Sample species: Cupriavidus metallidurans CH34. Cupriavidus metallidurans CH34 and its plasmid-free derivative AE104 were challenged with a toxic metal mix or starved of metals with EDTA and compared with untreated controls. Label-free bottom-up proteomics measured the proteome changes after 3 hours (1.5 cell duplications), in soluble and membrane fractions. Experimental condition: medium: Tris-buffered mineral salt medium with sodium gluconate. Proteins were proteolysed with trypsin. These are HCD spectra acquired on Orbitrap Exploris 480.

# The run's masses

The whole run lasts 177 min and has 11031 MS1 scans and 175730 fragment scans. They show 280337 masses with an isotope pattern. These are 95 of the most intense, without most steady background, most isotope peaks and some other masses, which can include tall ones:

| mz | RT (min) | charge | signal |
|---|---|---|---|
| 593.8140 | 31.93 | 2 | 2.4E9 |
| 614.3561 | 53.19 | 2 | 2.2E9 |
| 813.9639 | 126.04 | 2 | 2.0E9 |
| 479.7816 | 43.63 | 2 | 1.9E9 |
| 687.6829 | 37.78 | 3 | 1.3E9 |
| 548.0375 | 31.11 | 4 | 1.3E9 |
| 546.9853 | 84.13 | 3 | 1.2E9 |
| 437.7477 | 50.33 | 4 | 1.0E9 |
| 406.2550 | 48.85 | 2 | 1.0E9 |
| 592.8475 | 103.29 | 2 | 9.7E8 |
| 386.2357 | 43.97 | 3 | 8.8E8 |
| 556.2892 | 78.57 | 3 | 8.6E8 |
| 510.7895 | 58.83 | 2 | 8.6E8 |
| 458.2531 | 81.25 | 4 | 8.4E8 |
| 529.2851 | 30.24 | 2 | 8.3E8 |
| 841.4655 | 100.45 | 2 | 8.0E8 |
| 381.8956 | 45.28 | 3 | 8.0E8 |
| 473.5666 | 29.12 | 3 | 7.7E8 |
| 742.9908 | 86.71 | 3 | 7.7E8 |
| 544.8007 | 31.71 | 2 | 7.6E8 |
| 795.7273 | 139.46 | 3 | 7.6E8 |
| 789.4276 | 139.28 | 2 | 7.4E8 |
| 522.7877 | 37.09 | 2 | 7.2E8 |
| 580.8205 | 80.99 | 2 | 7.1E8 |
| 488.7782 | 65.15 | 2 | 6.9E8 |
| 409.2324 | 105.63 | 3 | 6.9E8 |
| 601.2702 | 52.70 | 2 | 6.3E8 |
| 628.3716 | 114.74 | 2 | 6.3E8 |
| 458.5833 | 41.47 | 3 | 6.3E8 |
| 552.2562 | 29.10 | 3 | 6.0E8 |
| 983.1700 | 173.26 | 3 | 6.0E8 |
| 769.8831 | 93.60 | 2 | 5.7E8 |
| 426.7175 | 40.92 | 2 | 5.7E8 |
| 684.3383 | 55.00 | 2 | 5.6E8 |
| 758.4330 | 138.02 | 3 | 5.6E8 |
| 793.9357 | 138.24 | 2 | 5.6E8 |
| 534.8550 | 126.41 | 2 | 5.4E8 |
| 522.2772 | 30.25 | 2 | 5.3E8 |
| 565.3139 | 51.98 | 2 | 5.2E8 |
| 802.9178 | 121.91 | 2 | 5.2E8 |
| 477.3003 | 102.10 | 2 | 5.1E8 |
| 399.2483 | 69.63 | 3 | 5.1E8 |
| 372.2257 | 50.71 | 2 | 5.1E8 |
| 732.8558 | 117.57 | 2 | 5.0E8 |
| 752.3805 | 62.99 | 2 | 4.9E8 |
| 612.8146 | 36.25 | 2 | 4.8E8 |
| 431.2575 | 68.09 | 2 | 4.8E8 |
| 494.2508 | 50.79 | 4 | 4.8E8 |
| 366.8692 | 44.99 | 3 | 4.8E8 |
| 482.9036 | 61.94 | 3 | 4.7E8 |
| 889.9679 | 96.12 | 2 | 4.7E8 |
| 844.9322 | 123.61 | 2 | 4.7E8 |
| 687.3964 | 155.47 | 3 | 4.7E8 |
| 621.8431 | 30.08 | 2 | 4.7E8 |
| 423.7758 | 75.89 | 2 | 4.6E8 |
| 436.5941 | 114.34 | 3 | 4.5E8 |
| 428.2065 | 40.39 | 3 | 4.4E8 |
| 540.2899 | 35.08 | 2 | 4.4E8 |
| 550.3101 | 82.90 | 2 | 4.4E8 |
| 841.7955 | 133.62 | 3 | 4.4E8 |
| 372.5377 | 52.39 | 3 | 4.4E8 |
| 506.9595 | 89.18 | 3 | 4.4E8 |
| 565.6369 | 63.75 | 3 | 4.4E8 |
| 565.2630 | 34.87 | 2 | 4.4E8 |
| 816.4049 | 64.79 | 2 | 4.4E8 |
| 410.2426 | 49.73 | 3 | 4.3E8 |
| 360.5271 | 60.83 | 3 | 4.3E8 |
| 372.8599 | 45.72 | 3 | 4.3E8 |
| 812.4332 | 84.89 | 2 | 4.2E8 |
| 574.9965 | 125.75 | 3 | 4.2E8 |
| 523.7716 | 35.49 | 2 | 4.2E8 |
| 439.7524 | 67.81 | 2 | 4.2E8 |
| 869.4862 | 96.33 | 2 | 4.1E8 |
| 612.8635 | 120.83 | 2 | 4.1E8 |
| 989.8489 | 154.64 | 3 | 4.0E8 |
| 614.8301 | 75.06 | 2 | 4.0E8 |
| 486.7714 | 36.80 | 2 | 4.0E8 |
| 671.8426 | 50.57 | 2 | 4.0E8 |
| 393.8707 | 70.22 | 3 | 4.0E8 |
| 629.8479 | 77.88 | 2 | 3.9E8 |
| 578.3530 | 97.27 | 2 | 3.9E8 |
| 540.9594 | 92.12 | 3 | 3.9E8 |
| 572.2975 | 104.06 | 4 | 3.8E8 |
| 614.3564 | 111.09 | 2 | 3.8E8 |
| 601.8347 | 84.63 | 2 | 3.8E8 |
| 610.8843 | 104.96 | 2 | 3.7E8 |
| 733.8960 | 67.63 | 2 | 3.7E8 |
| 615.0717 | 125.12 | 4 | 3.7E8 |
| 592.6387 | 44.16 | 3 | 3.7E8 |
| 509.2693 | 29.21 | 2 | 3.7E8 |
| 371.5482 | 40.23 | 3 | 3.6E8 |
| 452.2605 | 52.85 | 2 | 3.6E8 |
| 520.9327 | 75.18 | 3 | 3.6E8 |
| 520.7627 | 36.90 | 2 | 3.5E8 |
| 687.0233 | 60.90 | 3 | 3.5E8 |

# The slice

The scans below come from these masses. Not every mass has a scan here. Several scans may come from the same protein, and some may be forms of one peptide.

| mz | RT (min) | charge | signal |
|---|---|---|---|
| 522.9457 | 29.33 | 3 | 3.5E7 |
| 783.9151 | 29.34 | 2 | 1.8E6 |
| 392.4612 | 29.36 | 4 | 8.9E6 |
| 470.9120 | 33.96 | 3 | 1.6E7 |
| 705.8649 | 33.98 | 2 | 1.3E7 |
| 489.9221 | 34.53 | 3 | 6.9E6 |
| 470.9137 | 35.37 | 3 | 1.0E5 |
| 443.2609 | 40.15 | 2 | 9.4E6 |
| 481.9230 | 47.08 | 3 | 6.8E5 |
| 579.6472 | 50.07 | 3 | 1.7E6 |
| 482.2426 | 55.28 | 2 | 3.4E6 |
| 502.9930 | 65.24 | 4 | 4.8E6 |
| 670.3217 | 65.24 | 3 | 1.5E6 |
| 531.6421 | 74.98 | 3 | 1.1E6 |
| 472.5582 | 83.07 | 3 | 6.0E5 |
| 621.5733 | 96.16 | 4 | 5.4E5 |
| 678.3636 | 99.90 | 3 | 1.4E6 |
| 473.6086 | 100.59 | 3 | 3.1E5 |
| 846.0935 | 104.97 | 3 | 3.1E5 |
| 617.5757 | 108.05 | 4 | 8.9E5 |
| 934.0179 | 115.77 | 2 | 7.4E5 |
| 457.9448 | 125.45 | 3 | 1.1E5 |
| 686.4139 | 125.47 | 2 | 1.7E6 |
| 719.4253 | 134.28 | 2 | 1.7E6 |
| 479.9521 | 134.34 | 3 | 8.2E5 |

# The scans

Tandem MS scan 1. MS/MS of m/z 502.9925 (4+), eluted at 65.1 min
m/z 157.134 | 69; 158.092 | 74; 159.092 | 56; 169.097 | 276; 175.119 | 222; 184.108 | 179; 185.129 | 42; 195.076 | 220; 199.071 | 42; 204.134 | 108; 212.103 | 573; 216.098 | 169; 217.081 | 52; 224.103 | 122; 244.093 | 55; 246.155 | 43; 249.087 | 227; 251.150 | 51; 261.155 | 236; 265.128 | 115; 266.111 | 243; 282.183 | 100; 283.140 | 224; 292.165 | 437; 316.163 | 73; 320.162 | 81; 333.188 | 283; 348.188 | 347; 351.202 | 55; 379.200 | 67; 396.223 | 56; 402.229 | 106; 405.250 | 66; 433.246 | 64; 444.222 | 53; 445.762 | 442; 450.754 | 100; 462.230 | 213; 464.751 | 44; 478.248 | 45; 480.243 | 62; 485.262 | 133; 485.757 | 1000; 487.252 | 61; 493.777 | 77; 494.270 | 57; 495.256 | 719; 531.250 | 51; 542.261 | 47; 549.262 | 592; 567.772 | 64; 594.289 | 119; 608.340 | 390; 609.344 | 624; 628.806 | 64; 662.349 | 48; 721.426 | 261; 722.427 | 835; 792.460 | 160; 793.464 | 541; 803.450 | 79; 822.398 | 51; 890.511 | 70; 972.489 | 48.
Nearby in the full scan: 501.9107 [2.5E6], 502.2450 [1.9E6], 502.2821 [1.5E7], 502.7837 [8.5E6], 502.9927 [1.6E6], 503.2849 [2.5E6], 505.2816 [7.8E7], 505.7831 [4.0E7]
Putative peptide: SQDQLHIHLDC[Carbamidomethyl]ISESAR
Confidence in the match: 0.99
Labelled peaks:
mz,ion
158.092,y1-NH3
175.119,y1
199.071,b2-NH3
216.098,b2
246.155,y2
316.163,y3-NH3
333.188,y3
444.222,y4-H2O
462.230,y4
480.243,b8++
531.250,y5-H2O
549.262,y5
594.289,b10++
662.349,y6
Apparently also in the isolation window: NPALLFSGGK [z=2] - y2 204.134, b2 212.103, y3 261.155, b3 283.140, y4 348.188, b4 396.223, y5 495.256, y6 608.340, y7 721.426, y8 792.460

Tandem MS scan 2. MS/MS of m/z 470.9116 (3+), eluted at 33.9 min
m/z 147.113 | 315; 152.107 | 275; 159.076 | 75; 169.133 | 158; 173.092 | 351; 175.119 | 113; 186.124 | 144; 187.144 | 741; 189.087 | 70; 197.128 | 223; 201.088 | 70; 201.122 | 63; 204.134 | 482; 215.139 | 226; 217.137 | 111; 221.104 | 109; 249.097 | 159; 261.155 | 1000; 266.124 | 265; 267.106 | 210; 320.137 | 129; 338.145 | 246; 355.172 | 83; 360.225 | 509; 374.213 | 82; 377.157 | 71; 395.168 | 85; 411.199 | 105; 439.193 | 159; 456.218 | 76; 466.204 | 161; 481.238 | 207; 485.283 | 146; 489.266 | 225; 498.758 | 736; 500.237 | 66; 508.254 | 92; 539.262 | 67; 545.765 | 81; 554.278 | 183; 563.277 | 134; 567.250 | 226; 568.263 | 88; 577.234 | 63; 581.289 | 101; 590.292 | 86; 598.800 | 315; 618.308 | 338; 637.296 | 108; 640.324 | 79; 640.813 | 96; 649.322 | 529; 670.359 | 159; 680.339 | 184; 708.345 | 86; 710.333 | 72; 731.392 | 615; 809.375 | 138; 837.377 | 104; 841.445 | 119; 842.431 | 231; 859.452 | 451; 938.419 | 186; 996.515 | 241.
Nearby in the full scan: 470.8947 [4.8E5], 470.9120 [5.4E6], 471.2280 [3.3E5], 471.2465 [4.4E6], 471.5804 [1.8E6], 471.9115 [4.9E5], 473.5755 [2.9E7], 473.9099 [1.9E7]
Putative peptide: LTAEHQIEEVGGK
Confidence in the match: 0.99
Labelled peaks:
mz,ion
147.113,y1
173.092,int(TA)
186.124,y2-H2O
187.144,a2
197.128,b2-H2O
201.088,int(AE)
204.134,y2
215.139,b2
249.097,int(EH-H2O)
261.155,y3
266.124,int(HQ)
267.106,int(EH)
320.137,int(AEH-H2O)
338.145,int(AEH)
360.225,y4
377.157,int(EHQ-H2O)
395.168,int(EHQ)
439.193,int(TAEH)
466.204,int(AEHQ)
489.266,y5
498.758,y9++
500.237,int(QIEE)
508.254,int(EHQI)
554.278,y10-H2O++
563.277,y10++
598.800,y11++
618.308,y6
640.813,y12-NH3++
649.322,y12++
680.339,b6
731.392,y7
841.445,y8-H2O
842.431,y8-NH3
859.452,y8
996.515,y9

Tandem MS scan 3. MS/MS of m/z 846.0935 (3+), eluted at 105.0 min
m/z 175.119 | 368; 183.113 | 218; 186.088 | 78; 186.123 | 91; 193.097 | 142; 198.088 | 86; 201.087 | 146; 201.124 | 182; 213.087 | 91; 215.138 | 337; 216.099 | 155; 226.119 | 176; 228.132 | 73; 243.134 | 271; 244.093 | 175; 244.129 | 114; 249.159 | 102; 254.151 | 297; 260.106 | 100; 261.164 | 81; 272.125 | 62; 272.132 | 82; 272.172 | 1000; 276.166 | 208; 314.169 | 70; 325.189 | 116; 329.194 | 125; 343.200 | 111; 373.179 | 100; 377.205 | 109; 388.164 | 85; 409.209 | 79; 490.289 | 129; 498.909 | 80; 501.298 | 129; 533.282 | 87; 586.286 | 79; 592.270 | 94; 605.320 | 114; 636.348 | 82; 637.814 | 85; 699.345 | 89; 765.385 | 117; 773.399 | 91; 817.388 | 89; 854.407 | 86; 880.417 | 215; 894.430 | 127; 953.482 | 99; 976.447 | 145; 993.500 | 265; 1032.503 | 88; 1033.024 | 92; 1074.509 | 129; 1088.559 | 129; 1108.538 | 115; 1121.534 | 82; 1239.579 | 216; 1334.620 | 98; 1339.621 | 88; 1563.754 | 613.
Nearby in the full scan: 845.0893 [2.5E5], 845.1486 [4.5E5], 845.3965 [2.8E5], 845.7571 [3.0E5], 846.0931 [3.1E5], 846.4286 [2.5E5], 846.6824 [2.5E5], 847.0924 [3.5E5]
Putative peptide: VTAAEMAGLKPQVMDVEEYAVQR selected as M+1
Confidence in the match: 0.99
Labelled peaks:
mz,ion
175.119,y1
183.113,b2-H2O
201.124,b2
226.119,int(TAA-H2O)
244.129,int(TAA)
254.151,b3-H2O
260.106,int(MAG)
272.125,int(AAE)
325.189,b4-H2O
343.200,b4
636.348,y5
765.385,y6
894.430,y7
993.500,y8
1032.503,y18++
1108.538,y9
1239.579,y10
1563.754,y13

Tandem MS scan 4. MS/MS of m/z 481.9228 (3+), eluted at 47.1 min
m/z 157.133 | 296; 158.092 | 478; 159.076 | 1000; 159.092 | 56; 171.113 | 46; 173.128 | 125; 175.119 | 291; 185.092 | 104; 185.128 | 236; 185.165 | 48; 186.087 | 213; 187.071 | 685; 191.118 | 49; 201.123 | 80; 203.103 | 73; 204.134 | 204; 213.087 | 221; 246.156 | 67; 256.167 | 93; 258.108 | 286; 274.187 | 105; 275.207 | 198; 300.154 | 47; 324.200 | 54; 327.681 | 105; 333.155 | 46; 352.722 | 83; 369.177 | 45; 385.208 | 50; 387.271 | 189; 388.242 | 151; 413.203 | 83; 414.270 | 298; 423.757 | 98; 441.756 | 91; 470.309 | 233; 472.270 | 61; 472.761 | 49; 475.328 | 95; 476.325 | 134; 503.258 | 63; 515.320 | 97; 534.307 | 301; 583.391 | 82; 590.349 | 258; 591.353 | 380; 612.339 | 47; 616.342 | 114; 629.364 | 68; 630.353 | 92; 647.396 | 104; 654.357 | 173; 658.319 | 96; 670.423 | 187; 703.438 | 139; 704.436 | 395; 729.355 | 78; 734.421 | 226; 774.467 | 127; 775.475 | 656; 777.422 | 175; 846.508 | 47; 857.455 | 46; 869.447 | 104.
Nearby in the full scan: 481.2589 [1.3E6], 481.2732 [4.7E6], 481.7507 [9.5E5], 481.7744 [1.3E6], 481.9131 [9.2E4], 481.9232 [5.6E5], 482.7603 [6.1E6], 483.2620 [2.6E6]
Putative peptide: SRAEVDAVIEQAR
Confidence in the match: 0.60
Labelled peaks:
mz,ion
158.092,b3++
175.119,y1
246.156,y2
503.258,y4
616.342,y5
658.319,b6
729.355,b7
Apparently also in the isolation window: NAFNTPIGK [z=2] - b2 186.087, y2 204.134, b3 333.155, y4 414.270, y5 515.320, y6 629.364

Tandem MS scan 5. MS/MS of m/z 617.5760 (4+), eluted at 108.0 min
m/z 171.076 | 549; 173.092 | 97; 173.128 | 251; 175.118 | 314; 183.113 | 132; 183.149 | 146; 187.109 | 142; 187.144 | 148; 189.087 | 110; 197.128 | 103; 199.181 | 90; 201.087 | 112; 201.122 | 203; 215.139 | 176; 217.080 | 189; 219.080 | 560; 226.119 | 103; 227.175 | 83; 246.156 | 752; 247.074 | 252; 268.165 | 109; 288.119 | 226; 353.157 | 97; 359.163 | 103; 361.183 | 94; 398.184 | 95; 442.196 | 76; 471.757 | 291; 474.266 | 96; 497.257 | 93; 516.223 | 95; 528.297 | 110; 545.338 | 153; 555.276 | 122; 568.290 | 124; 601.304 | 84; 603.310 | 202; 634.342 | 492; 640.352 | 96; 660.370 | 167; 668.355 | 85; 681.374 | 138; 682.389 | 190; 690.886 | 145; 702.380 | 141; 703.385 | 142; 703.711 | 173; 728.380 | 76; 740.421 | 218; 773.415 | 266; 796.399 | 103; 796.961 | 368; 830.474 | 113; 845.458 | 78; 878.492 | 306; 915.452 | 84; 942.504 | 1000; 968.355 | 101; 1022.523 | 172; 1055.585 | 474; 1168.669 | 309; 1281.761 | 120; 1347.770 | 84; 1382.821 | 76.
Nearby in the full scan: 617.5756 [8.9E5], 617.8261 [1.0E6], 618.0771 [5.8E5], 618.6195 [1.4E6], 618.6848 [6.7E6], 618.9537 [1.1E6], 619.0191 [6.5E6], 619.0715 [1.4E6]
Putative peptide: DMIGASHYLVIPVRPVSGVDDAR
Confidence in the match: 0.99
Labelled peaks:
mz,ion
175.118,y1
219.080,a2
246.156,y2
247.074,b2
353.157,int(GASH)
361.183,y3
555.276,int(PVSGVD)
634.342,y12++
690.886,y13++
703.385,y20+++
740.421,y14++
796.961,y15++
878.492,y16++
915.452,y9

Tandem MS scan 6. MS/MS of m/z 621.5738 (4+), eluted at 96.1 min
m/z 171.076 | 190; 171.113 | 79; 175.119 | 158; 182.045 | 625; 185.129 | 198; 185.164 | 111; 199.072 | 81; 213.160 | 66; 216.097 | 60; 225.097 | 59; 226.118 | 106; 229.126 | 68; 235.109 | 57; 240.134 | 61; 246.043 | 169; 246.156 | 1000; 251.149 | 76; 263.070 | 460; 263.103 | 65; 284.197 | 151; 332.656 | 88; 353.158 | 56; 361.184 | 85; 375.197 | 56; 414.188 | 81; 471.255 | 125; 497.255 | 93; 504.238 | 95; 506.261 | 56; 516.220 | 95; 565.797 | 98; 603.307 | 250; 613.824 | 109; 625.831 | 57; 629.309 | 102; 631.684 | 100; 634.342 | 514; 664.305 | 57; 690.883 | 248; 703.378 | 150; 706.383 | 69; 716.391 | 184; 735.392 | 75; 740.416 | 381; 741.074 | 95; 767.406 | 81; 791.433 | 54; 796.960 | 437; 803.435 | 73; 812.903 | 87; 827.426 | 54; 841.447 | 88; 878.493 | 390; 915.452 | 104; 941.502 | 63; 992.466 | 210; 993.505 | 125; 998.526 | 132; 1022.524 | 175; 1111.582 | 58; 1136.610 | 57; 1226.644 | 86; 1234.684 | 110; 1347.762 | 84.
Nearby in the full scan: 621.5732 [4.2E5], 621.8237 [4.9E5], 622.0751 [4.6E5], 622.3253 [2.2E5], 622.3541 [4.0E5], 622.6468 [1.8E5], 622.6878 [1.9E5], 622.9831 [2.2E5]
Compared with scan 5, this peptide measures about 15.99 Da heavier. Recurring here: that scan's y3, y9, y12++, y13++, y14++, y15++, y16++ and y20+++. Moved by the same mass: scan 5's b2 to 263.070.
Putative peptide: DM[Oxidation]IGASHYLVIPVRPVSGVDDAR
Confidence in the match: 0.99
Labelled peaks:
mz,ion
171.113,int(IG)
175.119,y1
185.164,int(LV-CO)
199.072,b2-CH4SO
213.160,int(LV)
216.097,int(GAS)
225.097,int(SH)
246.156,y2
263.070,b2
353.158,int(GASH)
361.184,y3
625.831,y12-NH3++
631.684,y17+++
634.342,y12++
664.305,b7-CH4SO
690.883,y13++
703.378,y20+++
740.416,y14++
741.074,y21+++
796.960,y15++
878.493,y16++
915.452,y9

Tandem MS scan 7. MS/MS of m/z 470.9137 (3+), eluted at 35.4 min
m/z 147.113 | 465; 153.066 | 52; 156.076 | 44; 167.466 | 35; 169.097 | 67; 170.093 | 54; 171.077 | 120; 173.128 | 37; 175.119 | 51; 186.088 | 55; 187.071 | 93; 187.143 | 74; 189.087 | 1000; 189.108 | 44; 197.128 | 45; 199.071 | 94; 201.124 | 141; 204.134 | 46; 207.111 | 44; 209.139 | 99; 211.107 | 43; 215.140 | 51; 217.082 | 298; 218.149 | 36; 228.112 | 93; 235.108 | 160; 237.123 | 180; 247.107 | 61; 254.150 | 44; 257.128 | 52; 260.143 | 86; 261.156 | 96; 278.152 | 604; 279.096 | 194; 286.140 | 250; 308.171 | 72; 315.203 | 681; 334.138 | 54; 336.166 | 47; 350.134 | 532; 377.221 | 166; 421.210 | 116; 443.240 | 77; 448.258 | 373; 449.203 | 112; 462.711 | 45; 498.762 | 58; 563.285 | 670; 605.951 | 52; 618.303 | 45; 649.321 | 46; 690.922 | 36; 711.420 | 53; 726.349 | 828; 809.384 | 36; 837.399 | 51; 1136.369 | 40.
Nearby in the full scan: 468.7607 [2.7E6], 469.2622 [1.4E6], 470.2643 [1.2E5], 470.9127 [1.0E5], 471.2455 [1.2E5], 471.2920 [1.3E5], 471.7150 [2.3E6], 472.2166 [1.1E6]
The same precursor as scan 2, but 2 min later. Recurring here: scan 2's b2, y1, y2, y3, y6, y9++, y10++ and y12++.
Putative peptide: LTAEHQIEEVGGK
Confidence in the match: 0.98
Labelled peaks:
mz,ion
147.113,y1
187.143,a2
197.128,b2-H2O
204.134,y2
215.140,b2
261.156,y3
498.762,y9++
563.285,y10++
618.303,y6
649.321,y12++

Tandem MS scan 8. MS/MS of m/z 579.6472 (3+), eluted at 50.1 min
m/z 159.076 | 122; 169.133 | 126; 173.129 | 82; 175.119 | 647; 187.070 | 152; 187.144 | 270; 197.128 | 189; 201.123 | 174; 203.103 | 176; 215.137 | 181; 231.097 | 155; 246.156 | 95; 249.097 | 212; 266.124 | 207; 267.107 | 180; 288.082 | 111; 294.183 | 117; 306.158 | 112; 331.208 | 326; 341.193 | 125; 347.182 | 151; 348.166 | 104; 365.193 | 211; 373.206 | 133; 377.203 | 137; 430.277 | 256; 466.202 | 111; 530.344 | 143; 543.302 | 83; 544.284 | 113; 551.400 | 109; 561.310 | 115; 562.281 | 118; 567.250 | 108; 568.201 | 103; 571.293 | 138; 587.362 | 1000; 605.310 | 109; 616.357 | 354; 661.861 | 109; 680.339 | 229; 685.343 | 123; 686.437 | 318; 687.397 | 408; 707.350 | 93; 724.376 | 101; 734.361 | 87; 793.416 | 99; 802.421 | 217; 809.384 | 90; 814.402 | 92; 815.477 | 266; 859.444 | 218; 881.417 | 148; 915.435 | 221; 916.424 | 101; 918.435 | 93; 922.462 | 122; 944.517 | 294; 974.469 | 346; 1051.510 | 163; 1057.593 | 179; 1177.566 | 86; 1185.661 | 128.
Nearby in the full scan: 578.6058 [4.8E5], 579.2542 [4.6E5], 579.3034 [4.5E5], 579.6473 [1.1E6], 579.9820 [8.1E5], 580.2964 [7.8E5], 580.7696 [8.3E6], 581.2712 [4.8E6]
Compared with scan 7, the neutral mass is about 326.20 Da heavier. The peaks in common include scan 7's b2. Moved by the same mass, divided by the ion's charge: that scan's y2 to 530.344 (y4 here), y3 to 587.362 (y5 here), y6 to 944.517 (y8 here), y9++ to 661.861 (y11++ here).
Putative peptide: LTAEHQIEEVGGK[Carbamidomethyl]LR
Confidence in the match: 0.70
Labelled peaks:
mz,ion
175.119,y1
187.144,a2
197.128,b2-H2O
215.137,b2
294.183,y5++
466.202,int(AEHQ)
530.344,y4
587.362,y5
661.861,y11++
680.339,b6
686.437,y6
793.416,b7
815.477,y7
922.462,b8
944.517,y8
1051.510,b9
1057.593,y9
1185.661,y10

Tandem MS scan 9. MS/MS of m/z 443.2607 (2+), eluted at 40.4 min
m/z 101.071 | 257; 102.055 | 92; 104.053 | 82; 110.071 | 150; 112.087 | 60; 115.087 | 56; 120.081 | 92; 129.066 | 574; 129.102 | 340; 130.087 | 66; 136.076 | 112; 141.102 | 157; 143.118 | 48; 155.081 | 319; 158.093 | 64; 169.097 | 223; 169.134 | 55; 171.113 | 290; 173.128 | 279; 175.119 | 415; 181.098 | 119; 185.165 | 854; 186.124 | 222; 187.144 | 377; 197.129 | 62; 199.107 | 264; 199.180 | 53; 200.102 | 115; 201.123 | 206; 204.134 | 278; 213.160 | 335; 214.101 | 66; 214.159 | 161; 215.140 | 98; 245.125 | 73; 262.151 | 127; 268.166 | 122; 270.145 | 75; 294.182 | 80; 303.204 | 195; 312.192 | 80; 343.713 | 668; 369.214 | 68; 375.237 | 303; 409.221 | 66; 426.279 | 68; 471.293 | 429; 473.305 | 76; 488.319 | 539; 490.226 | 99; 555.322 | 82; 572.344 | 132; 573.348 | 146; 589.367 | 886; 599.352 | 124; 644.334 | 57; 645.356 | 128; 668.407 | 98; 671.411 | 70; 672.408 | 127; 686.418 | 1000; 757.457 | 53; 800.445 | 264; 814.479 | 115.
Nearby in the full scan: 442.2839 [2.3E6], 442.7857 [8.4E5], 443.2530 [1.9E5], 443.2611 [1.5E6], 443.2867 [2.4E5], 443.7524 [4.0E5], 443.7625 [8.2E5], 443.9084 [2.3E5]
Putative peptide: AGAPTLISR
Confidence in the match: 0.99
Labelled peaks:
mz,ion
101.071,a2
112.087,R-NH3 immonium
129.066,b2
141.102,int(AP-CO)
158.093,y1-NH3
169.097,int(AP)
171.113,int(PT-CO)
173.128,int(IS-CO)
175.119,y1
181.098,int(PT-H2O)
187.144,int(TL-CO)
197.129,int(TL-H2O)
199.107,int(PT)
200.102,b3
201.123,int(IS)
215.140,int(TL)
245.125,y2-NH3
262.151,y2
270.145,int(APT)
294.182,int(PTL-H2O)
312.192,int(PTL)
343.713,y6++
375.237,y3
471.293,y4-NH3
488.319,y4
572.344,y5-NH3
589.367,y5
668.407,y6-H2O
686.418,y6
757.457,y7
814.479,y8

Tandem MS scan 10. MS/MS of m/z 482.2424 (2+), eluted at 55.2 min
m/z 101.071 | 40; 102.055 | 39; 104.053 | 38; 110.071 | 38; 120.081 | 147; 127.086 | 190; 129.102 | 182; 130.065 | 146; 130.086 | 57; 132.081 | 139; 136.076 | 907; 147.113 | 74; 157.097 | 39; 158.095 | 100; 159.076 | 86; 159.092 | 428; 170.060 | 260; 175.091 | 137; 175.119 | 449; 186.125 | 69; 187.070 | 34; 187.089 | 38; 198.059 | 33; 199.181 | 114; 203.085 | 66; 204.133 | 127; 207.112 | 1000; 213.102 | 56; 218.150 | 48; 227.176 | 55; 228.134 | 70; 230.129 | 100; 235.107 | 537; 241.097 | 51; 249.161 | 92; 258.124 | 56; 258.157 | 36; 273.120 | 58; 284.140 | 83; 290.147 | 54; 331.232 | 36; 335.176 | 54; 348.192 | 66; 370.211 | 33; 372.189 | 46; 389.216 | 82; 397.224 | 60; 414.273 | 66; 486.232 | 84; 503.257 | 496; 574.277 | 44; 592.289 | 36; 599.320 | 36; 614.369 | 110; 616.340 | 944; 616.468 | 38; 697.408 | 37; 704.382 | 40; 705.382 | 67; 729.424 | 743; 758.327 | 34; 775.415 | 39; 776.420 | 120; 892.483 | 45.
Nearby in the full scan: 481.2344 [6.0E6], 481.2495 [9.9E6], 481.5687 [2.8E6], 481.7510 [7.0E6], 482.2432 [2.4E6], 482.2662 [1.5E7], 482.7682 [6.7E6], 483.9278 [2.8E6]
Putative peptide: AMM[Oxidation]PWIAK
Confidence in the match: 0.90
Labelled peaks:
mz,ion
104.053,M immonium
129.102,y1-H2O
130.086,y1-NH3
147.113,y1
159.092,W immonium
175.091,a2
203.085,b2
218.150,y2
331.232,y3
614.369,y5
697.408,y6-CH4SO
Apparently also in the isolation window: AYILNVDR [z=2] - y1 175.119, b2 235.107, y2 290.147, b3 348.192, y3 389.216, y4 503.257, y5 616.340, y6 729.424, y7 892.483

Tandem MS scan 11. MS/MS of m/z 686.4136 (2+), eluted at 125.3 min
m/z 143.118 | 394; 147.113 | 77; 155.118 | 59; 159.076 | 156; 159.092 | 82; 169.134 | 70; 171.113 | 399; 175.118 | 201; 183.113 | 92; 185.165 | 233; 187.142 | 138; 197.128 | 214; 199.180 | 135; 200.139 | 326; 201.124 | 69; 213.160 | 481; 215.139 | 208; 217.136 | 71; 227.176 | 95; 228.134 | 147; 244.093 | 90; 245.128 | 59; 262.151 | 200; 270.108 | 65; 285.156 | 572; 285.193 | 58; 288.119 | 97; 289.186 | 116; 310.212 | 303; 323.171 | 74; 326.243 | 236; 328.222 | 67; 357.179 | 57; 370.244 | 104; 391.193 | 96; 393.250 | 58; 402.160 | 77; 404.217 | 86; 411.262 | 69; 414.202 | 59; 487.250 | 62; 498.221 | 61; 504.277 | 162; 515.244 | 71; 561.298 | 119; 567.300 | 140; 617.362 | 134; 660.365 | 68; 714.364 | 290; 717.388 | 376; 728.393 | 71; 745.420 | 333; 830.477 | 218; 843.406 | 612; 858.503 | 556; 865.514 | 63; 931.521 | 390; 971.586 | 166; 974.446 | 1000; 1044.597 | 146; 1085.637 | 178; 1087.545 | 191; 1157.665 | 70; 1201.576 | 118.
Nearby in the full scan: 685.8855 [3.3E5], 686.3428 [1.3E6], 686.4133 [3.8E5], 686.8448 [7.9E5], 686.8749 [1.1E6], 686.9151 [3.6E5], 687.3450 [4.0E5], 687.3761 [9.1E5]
Putative peptide: LTLLTLGVGSLER
Confidence in the match: 0.99
Labelled peaks:
mz,ion
175.118,y1
187.142,a2
197.128,b2-H2O
215.139,b2
310.212,b3-H2O
328.222,b3
487.250,y4-NH3
504.277,y4
561.298,y5
660.365,y6
717.388,y7
830.477,y8
931.521,y9
1044.597,y10

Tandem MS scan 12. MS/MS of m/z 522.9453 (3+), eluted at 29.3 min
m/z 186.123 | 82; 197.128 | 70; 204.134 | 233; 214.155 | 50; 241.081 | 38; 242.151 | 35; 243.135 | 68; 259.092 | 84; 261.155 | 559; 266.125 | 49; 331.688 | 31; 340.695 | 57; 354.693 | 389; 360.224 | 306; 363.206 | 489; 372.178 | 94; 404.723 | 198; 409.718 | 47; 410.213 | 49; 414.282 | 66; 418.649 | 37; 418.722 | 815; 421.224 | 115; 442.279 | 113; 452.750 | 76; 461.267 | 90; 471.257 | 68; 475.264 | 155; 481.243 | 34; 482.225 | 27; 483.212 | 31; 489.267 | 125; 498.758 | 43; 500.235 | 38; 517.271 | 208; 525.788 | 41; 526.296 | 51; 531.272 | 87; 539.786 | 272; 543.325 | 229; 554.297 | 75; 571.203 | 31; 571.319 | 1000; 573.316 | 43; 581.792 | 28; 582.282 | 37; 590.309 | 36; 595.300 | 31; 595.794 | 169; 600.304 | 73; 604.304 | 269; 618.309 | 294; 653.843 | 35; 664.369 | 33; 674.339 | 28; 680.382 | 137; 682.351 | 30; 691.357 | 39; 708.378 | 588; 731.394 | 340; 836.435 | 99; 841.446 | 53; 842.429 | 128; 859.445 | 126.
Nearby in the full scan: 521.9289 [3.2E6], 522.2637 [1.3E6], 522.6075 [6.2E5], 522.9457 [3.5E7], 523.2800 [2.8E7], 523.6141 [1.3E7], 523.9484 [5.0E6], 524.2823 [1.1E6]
Relative to scan 7, this peptide measures about 156.09 Da heavier. Recurring here: scan 7's y2, y3, y6 and y9++.
Putative peptide: RLTAEHQIEEVGGK
Confidence in the match: 0.99
Labelled peaks:
mz,ion
186.123,b3++
204.134,y2
214.155,int(QI-CO)
241.081,int(EE-H2O)
242.151,int(QI)
243.135,int(IE)
259.092,int(EE)
261.155,y3
266.125,int(HQ)
354.693,b6++
360.224,y4
372.178,int(IEE)
409.718,b7-H2O++
410.213,b7-NH3++
414.282,a4
418.722,b7++
421.224,y8-H2O++
442.279,b4
471.257,y5-H2O
475.264,b8++
489.267,y5
498.758,y9++
500.235,int(QIEE)
517.271,p-NH3+++
531.272,b9-NH3++
539.786,b9++
543.325,a5
554.297,b5-NH3
571.319,b5
595.300,b10-H2O++
595.794,b10-NH3++
600.304,y6-H2O
604.304,b10++
618.309,y6
653.843,b11++
680.382,a6
682.351,b12++
691.357,b6-NH3
708.378,b6
731.394,y7
836.435,b7
841.446,y8-H2O
842.429,y8-NH3
859.445,y8

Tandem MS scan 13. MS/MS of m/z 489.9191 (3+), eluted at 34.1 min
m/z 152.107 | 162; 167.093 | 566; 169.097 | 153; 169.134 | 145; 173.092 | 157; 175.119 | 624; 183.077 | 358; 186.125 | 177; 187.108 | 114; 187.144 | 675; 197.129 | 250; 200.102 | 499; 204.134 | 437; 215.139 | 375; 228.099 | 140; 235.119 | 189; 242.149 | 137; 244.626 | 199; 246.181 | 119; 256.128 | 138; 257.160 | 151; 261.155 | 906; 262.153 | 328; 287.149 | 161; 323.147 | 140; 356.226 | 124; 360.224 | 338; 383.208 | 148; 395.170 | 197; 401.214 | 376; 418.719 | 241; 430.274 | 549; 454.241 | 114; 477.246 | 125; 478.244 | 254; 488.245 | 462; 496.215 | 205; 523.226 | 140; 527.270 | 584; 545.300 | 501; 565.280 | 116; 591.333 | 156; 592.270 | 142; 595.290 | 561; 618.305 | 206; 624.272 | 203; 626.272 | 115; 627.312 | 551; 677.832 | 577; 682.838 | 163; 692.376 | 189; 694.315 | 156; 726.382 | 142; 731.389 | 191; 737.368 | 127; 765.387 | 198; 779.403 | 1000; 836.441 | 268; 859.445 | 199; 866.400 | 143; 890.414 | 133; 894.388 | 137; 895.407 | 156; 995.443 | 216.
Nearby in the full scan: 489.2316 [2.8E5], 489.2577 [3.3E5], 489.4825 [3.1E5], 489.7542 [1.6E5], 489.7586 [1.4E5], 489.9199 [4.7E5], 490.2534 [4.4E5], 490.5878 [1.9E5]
Relative to scan 7, the neutral mass is about 57.02 Da heavier. Recurring here: scan 7's b2, y2, y3 and y6. Moved by the same mass, divided by the ion's charge: that scan's y9++ to 527.270, y12++ to 677.832.
Putative peptide: LTAEH[Carbamidomethyl]QIEEVGGK
Confidence in the match: 0.75
Labelled peaks:
mz,ion
186.125,y2-H2O
187.108,y2-NH3
187.144,a2
197.129,b2-H2O
204.134,y2
215.139,b2
261.155,y3
360.224,y4
496.215,int(TAEH[Carbamidomethyl])
523.226,int(AEH[Carbamidomethyl]Q)
527.270,y9++
595.290,b10-H2O++
618.305,y6
627.312,y11++
677.832,y12++
731.389,y7
737.368,b6
859.445,y8

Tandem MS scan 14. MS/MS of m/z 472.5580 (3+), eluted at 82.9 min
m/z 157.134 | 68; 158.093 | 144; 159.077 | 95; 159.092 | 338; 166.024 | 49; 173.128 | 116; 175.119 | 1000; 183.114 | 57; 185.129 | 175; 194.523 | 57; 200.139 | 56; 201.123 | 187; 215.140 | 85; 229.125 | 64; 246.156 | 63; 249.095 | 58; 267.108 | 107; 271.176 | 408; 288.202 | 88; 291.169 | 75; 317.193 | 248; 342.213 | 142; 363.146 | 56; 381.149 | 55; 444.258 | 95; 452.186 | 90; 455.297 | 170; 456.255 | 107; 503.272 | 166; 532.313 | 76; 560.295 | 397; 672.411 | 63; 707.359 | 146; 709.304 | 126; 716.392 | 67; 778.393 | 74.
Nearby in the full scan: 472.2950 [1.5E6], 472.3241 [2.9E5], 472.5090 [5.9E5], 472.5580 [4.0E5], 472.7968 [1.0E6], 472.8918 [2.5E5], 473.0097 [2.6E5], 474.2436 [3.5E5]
Putative peptide: EHNAWAFGWAAR
Confidence in the match: 0.99
Labelled peaks:
mz,ion
158.093,y1-NH3
159.092,W immonium
175.119,y1
229.125,y2-NH3
246.156,y2
249.095,b2-H2O
267.108,b2
317.193,y3
363.146,b3-H2O
381.149,b3
452.186,b4
503.272,y4
560.295,y5
707.359,y6
709.304,b6
778.393,y7

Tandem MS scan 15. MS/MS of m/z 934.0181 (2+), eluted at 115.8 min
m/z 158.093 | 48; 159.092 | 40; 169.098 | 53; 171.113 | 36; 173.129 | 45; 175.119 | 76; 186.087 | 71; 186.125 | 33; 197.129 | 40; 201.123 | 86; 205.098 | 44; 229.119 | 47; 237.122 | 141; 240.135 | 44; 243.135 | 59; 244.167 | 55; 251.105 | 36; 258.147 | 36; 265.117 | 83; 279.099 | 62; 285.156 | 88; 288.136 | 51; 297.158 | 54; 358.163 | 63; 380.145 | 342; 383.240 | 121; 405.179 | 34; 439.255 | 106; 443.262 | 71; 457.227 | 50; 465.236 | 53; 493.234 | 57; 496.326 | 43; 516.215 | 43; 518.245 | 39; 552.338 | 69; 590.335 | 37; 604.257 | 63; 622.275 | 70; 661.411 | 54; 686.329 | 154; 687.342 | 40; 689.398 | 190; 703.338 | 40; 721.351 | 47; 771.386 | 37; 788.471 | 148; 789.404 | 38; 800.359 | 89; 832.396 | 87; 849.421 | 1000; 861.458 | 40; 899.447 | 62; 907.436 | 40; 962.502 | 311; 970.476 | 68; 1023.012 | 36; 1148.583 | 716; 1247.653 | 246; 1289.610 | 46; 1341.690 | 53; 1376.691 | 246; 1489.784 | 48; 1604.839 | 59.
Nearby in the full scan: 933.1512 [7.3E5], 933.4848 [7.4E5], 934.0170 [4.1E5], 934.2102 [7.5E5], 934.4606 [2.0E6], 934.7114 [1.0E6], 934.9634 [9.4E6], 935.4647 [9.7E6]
Putative peptide: unknown
Some peaks fit a peptide that may have been co-isolated: TYDIEVWIPAQNTYR [z=2] - y1 175.119, b2 265.117, b3 380.145, b5 622.275, y7 849.421, y8 962.502, y9 1148.583, y10 1247.653, y11 1376.691, y12 1489.784

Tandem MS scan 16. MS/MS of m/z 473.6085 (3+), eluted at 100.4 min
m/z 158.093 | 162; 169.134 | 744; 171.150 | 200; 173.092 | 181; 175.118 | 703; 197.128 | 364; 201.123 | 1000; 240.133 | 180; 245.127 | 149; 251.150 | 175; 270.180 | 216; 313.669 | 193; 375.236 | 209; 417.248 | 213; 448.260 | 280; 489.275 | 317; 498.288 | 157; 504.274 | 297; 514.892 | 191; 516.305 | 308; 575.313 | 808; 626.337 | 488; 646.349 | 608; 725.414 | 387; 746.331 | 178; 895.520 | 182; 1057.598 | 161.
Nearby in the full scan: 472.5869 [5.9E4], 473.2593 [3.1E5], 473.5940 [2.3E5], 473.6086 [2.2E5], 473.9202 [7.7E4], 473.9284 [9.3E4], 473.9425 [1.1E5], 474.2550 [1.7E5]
Putative peptide: DLPVVAVVHLGGSR
Confidence in the match: 0.90
Labelled peaks:
mz,ion
158.093,y1-NH3
169.134,int(PV-CO)
175.118,y1
197.128,int(PV)
201.123,a2
245.127,y2-NH3
251.150,int(HL)
270.180,int(VVA)
313.669,y6++
448.260,y9++
489.275,y5
626.337,y6
725.414,y7
895.520,y9

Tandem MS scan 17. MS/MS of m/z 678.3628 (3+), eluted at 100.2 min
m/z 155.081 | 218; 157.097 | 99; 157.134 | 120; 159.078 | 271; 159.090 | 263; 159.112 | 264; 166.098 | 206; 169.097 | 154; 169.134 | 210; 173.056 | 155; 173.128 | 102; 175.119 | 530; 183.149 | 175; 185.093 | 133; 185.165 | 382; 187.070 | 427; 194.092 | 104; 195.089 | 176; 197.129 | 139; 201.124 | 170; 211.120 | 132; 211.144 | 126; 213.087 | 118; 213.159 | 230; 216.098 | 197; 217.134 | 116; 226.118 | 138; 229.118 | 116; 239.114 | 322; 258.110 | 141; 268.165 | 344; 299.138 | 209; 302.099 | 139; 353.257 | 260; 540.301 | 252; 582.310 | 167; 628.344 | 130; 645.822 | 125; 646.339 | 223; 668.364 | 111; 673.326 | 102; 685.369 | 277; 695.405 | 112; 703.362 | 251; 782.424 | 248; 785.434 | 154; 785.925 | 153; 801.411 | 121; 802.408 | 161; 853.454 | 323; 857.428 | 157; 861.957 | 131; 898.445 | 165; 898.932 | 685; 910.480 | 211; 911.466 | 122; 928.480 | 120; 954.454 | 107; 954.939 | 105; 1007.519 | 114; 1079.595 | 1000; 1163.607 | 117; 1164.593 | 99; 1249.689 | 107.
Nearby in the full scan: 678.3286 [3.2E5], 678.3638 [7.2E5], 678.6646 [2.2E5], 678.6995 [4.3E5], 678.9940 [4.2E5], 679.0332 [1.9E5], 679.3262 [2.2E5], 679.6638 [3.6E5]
Putative peptide: DAATNTPLGIPSISLGHNVR
Confidence in the match: 0.90
Labelled peaks:
mz,ion
159.078,a2
175.119,y1
187.070,b2
258.110,b3
268.165,int(PLG)
540.301,y10++
582.310,y5
695.405,y6
782.424,y7
1079.595,y10
1249.689,y12

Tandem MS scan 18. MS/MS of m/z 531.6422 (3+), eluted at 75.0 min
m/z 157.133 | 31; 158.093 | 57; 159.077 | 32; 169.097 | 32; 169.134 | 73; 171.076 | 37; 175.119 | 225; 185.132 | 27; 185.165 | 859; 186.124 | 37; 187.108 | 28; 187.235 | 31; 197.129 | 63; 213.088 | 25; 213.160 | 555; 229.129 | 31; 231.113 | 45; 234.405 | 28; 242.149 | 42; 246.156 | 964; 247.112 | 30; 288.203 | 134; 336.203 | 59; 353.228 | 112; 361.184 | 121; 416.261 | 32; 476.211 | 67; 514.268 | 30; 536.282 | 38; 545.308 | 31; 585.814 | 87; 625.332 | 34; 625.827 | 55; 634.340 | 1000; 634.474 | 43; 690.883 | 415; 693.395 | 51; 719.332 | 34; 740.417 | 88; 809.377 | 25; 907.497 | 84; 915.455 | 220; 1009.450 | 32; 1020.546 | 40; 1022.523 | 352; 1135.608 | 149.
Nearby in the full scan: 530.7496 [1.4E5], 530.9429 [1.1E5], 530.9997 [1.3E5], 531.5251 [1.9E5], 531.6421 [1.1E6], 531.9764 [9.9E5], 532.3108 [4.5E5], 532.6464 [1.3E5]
Against scan 5, the neutral mass is about 874.37 Da lighter. The peaks in common include scan 5's y1, y2, y3, y9, y12++, y13++ and y14++.
Putative peptide: LVIPVRPVSGVDDAR
Confidence in the match: 0.99
Labelled peaks:
mz,ion
158.093,y1-NH3
169.097,int(VS-H2O)
169.134,int(PV-CO)
175.119,y1
185.165,a2
187.108,int(VS)
197.129,int(PV)
213.160,b2
229.129,y2-NH3
246.156,y2
353.228,int(PVR)
361.184,y3
476.211,y4
536.282,y10++
585.814,y11++
625.332,y12-H2O++
625.827,y12-NH3++
634.340,y12++
690.883,y13++
719.332,y7
740.417,y14++
915.455,y9

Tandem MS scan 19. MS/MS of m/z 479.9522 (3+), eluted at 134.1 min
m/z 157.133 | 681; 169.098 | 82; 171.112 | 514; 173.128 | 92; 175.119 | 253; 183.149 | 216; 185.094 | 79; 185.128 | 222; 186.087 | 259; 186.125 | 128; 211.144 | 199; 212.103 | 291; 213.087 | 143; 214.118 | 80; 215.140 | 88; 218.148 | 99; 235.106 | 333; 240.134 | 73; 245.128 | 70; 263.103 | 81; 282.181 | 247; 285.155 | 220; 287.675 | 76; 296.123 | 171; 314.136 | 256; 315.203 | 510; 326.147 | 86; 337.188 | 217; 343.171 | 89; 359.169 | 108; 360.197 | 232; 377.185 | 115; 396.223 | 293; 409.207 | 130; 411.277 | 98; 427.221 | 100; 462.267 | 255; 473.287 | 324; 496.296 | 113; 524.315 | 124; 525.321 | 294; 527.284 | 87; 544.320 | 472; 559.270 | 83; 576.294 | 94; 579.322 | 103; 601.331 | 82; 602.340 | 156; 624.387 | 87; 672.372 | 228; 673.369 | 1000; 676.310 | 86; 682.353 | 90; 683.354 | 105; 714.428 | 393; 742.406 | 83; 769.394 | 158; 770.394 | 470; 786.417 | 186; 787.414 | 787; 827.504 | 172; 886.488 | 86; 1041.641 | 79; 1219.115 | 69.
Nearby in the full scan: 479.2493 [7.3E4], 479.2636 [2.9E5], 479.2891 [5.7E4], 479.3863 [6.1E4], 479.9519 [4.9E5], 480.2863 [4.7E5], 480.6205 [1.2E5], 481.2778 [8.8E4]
Putative peptide: ALPDTLLGLAINAR
Confidence in the match: 0.99
Labelled peaks:
mz,ion
157.133,a2
175.119,y1
185.128,b2
282.181,b3
296.123,int(PDT-H2O)
314.136,int(PDT)
343.171,y3-NH3
360.197,y3
427.221,int(LPDT)
473.287,y4
544.320,y5
714.428,y7
827.504,y8
1041.641,y10

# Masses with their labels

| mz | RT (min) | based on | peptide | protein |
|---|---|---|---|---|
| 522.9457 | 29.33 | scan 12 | RLTAEHQIEEVGGK | ilvC |
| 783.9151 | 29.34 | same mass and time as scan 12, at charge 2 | RLTAEHQIEEVGGK | ilvC |
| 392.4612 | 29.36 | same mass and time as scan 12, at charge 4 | RLTAEHQIEEVGGK | ilvC |
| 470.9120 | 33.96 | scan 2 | LTAEHQIEEVGGK | ilvC |
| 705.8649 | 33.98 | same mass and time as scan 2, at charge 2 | LTAEHQIEEVGGK | ilvC |
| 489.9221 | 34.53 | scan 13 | LTAEH[Carbamidomethyl]QIEEVGGK (uncertain) | ilvC, if the peptide is right |
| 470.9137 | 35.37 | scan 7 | LTAEHQIEEVGGK | ilvC |
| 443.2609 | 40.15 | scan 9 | AGAPTLISR | ilvC |
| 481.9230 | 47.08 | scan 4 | SRAEVDAVIEQAR (uncertain) | Glyoxalase/bleomycin resistance protein/dioxygenase (Q1LMH4), if the peptide is right |
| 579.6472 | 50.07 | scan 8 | LTAEHQIEEVGGK[Carbamidomethyl]LR (uncertain) | ilvC, if the peptide is right |
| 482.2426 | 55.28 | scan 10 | AMM[Oxidation]PWIAK | ilvC |
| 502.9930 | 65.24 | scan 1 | SQDQLHIHLDC[Carbamidomethyl]ISESAR | CDP-diacylglycerol pyrophosphatase (Q1LBK3) |
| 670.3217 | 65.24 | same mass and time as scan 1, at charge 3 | SQDQLHIHLDC[Carbamidomethyl]ISESAR | CDP-diacylglycerol pyrophosphatase (Q1LBK3) |
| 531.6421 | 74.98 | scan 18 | LVIPVRPVSGVDDAR | CDP-diacylglycerol pyrophosphatase (Q1LBK3) |
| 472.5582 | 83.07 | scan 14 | EHNAWAFGWAAR | CDP-diacylglycerol pyrophosphatase (Q1LBK3) |
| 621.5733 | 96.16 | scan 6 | DM[Oxidation]IGASHYLVIPVRPVSGVDDAR | CDP-diacylglycerol pyrophosphatase (Q1LBK3) |
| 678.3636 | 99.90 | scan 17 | DAATNTPLGIPSISLGHNVR | Glyoxalase/bleomycin resistance protein/dioxygenase (Q1LMH4) |
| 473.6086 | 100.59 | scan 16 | DLPVVAVVHLGGSR | pilM |
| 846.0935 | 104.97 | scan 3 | VTAAEMAGLKPQVMDVEEYAVQR selected as M+1 | pilM |
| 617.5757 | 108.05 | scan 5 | DMIGASHYLVIPVRPVSGVDDAR | CDP-diacylglycerol pyrophosphatase (Q1LBK3) |
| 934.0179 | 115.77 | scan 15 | unknown | - |
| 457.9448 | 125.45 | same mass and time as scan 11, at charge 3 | LTLLTLGVGSLER | Glyoxalase/bleomycin resistance protein/dioxygenase (Q1LMH4) |
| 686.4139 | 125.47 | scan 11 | LTLLTLGVGSLER | Glyoxalase/bleomycin resistance protein/dioxygenase (Q1LMH4) |
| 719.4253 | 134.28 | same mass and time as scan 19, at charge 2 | ALPDTLLGLAINAR | CDP-diacylglycerol pyrophosphatase (Q1LBK3) |
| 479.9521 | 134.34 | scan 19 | ALPDTLLGLAINAR | CDP-diacylglycerol pyrophosphatase (Q1LBK3) |

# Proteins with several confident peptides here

- Scans 1, 5, 6, 14, 18 and 19: 5 peptides of CDP-diacylglycerol pyrophosphatase (Rmet_5614, Q1LBK3). These scans cover residues 69-91, 97-108, 118-131 and 135-151 of its 256 residues.
- Scans 2, 7, 9, 10 and 12: 4 peptides of Ketol-acid reductoisomerase (NADP(+)) (ilvC, Q1LPX7). These scans cover residues 296-304, 306-319 and 322-329 of its 338 residues. Scans 8 and 13 may belong here too.
- Scans 3 and 16: 2 peptides of Type IV pilus assembly protein PilM (pilM, Q1LI82). These scans cover residues 157-179 and 198-211 of its 361 residues.
- Scans 11 and 17: 2 peptides of Glyoxalase/bleomycin resistance protein/dioxygenase (Rmet_1773, Q1LMH4). These scans cover residues 5-17 and 65-84 of its 143 residues. Scan 4 may belong here too.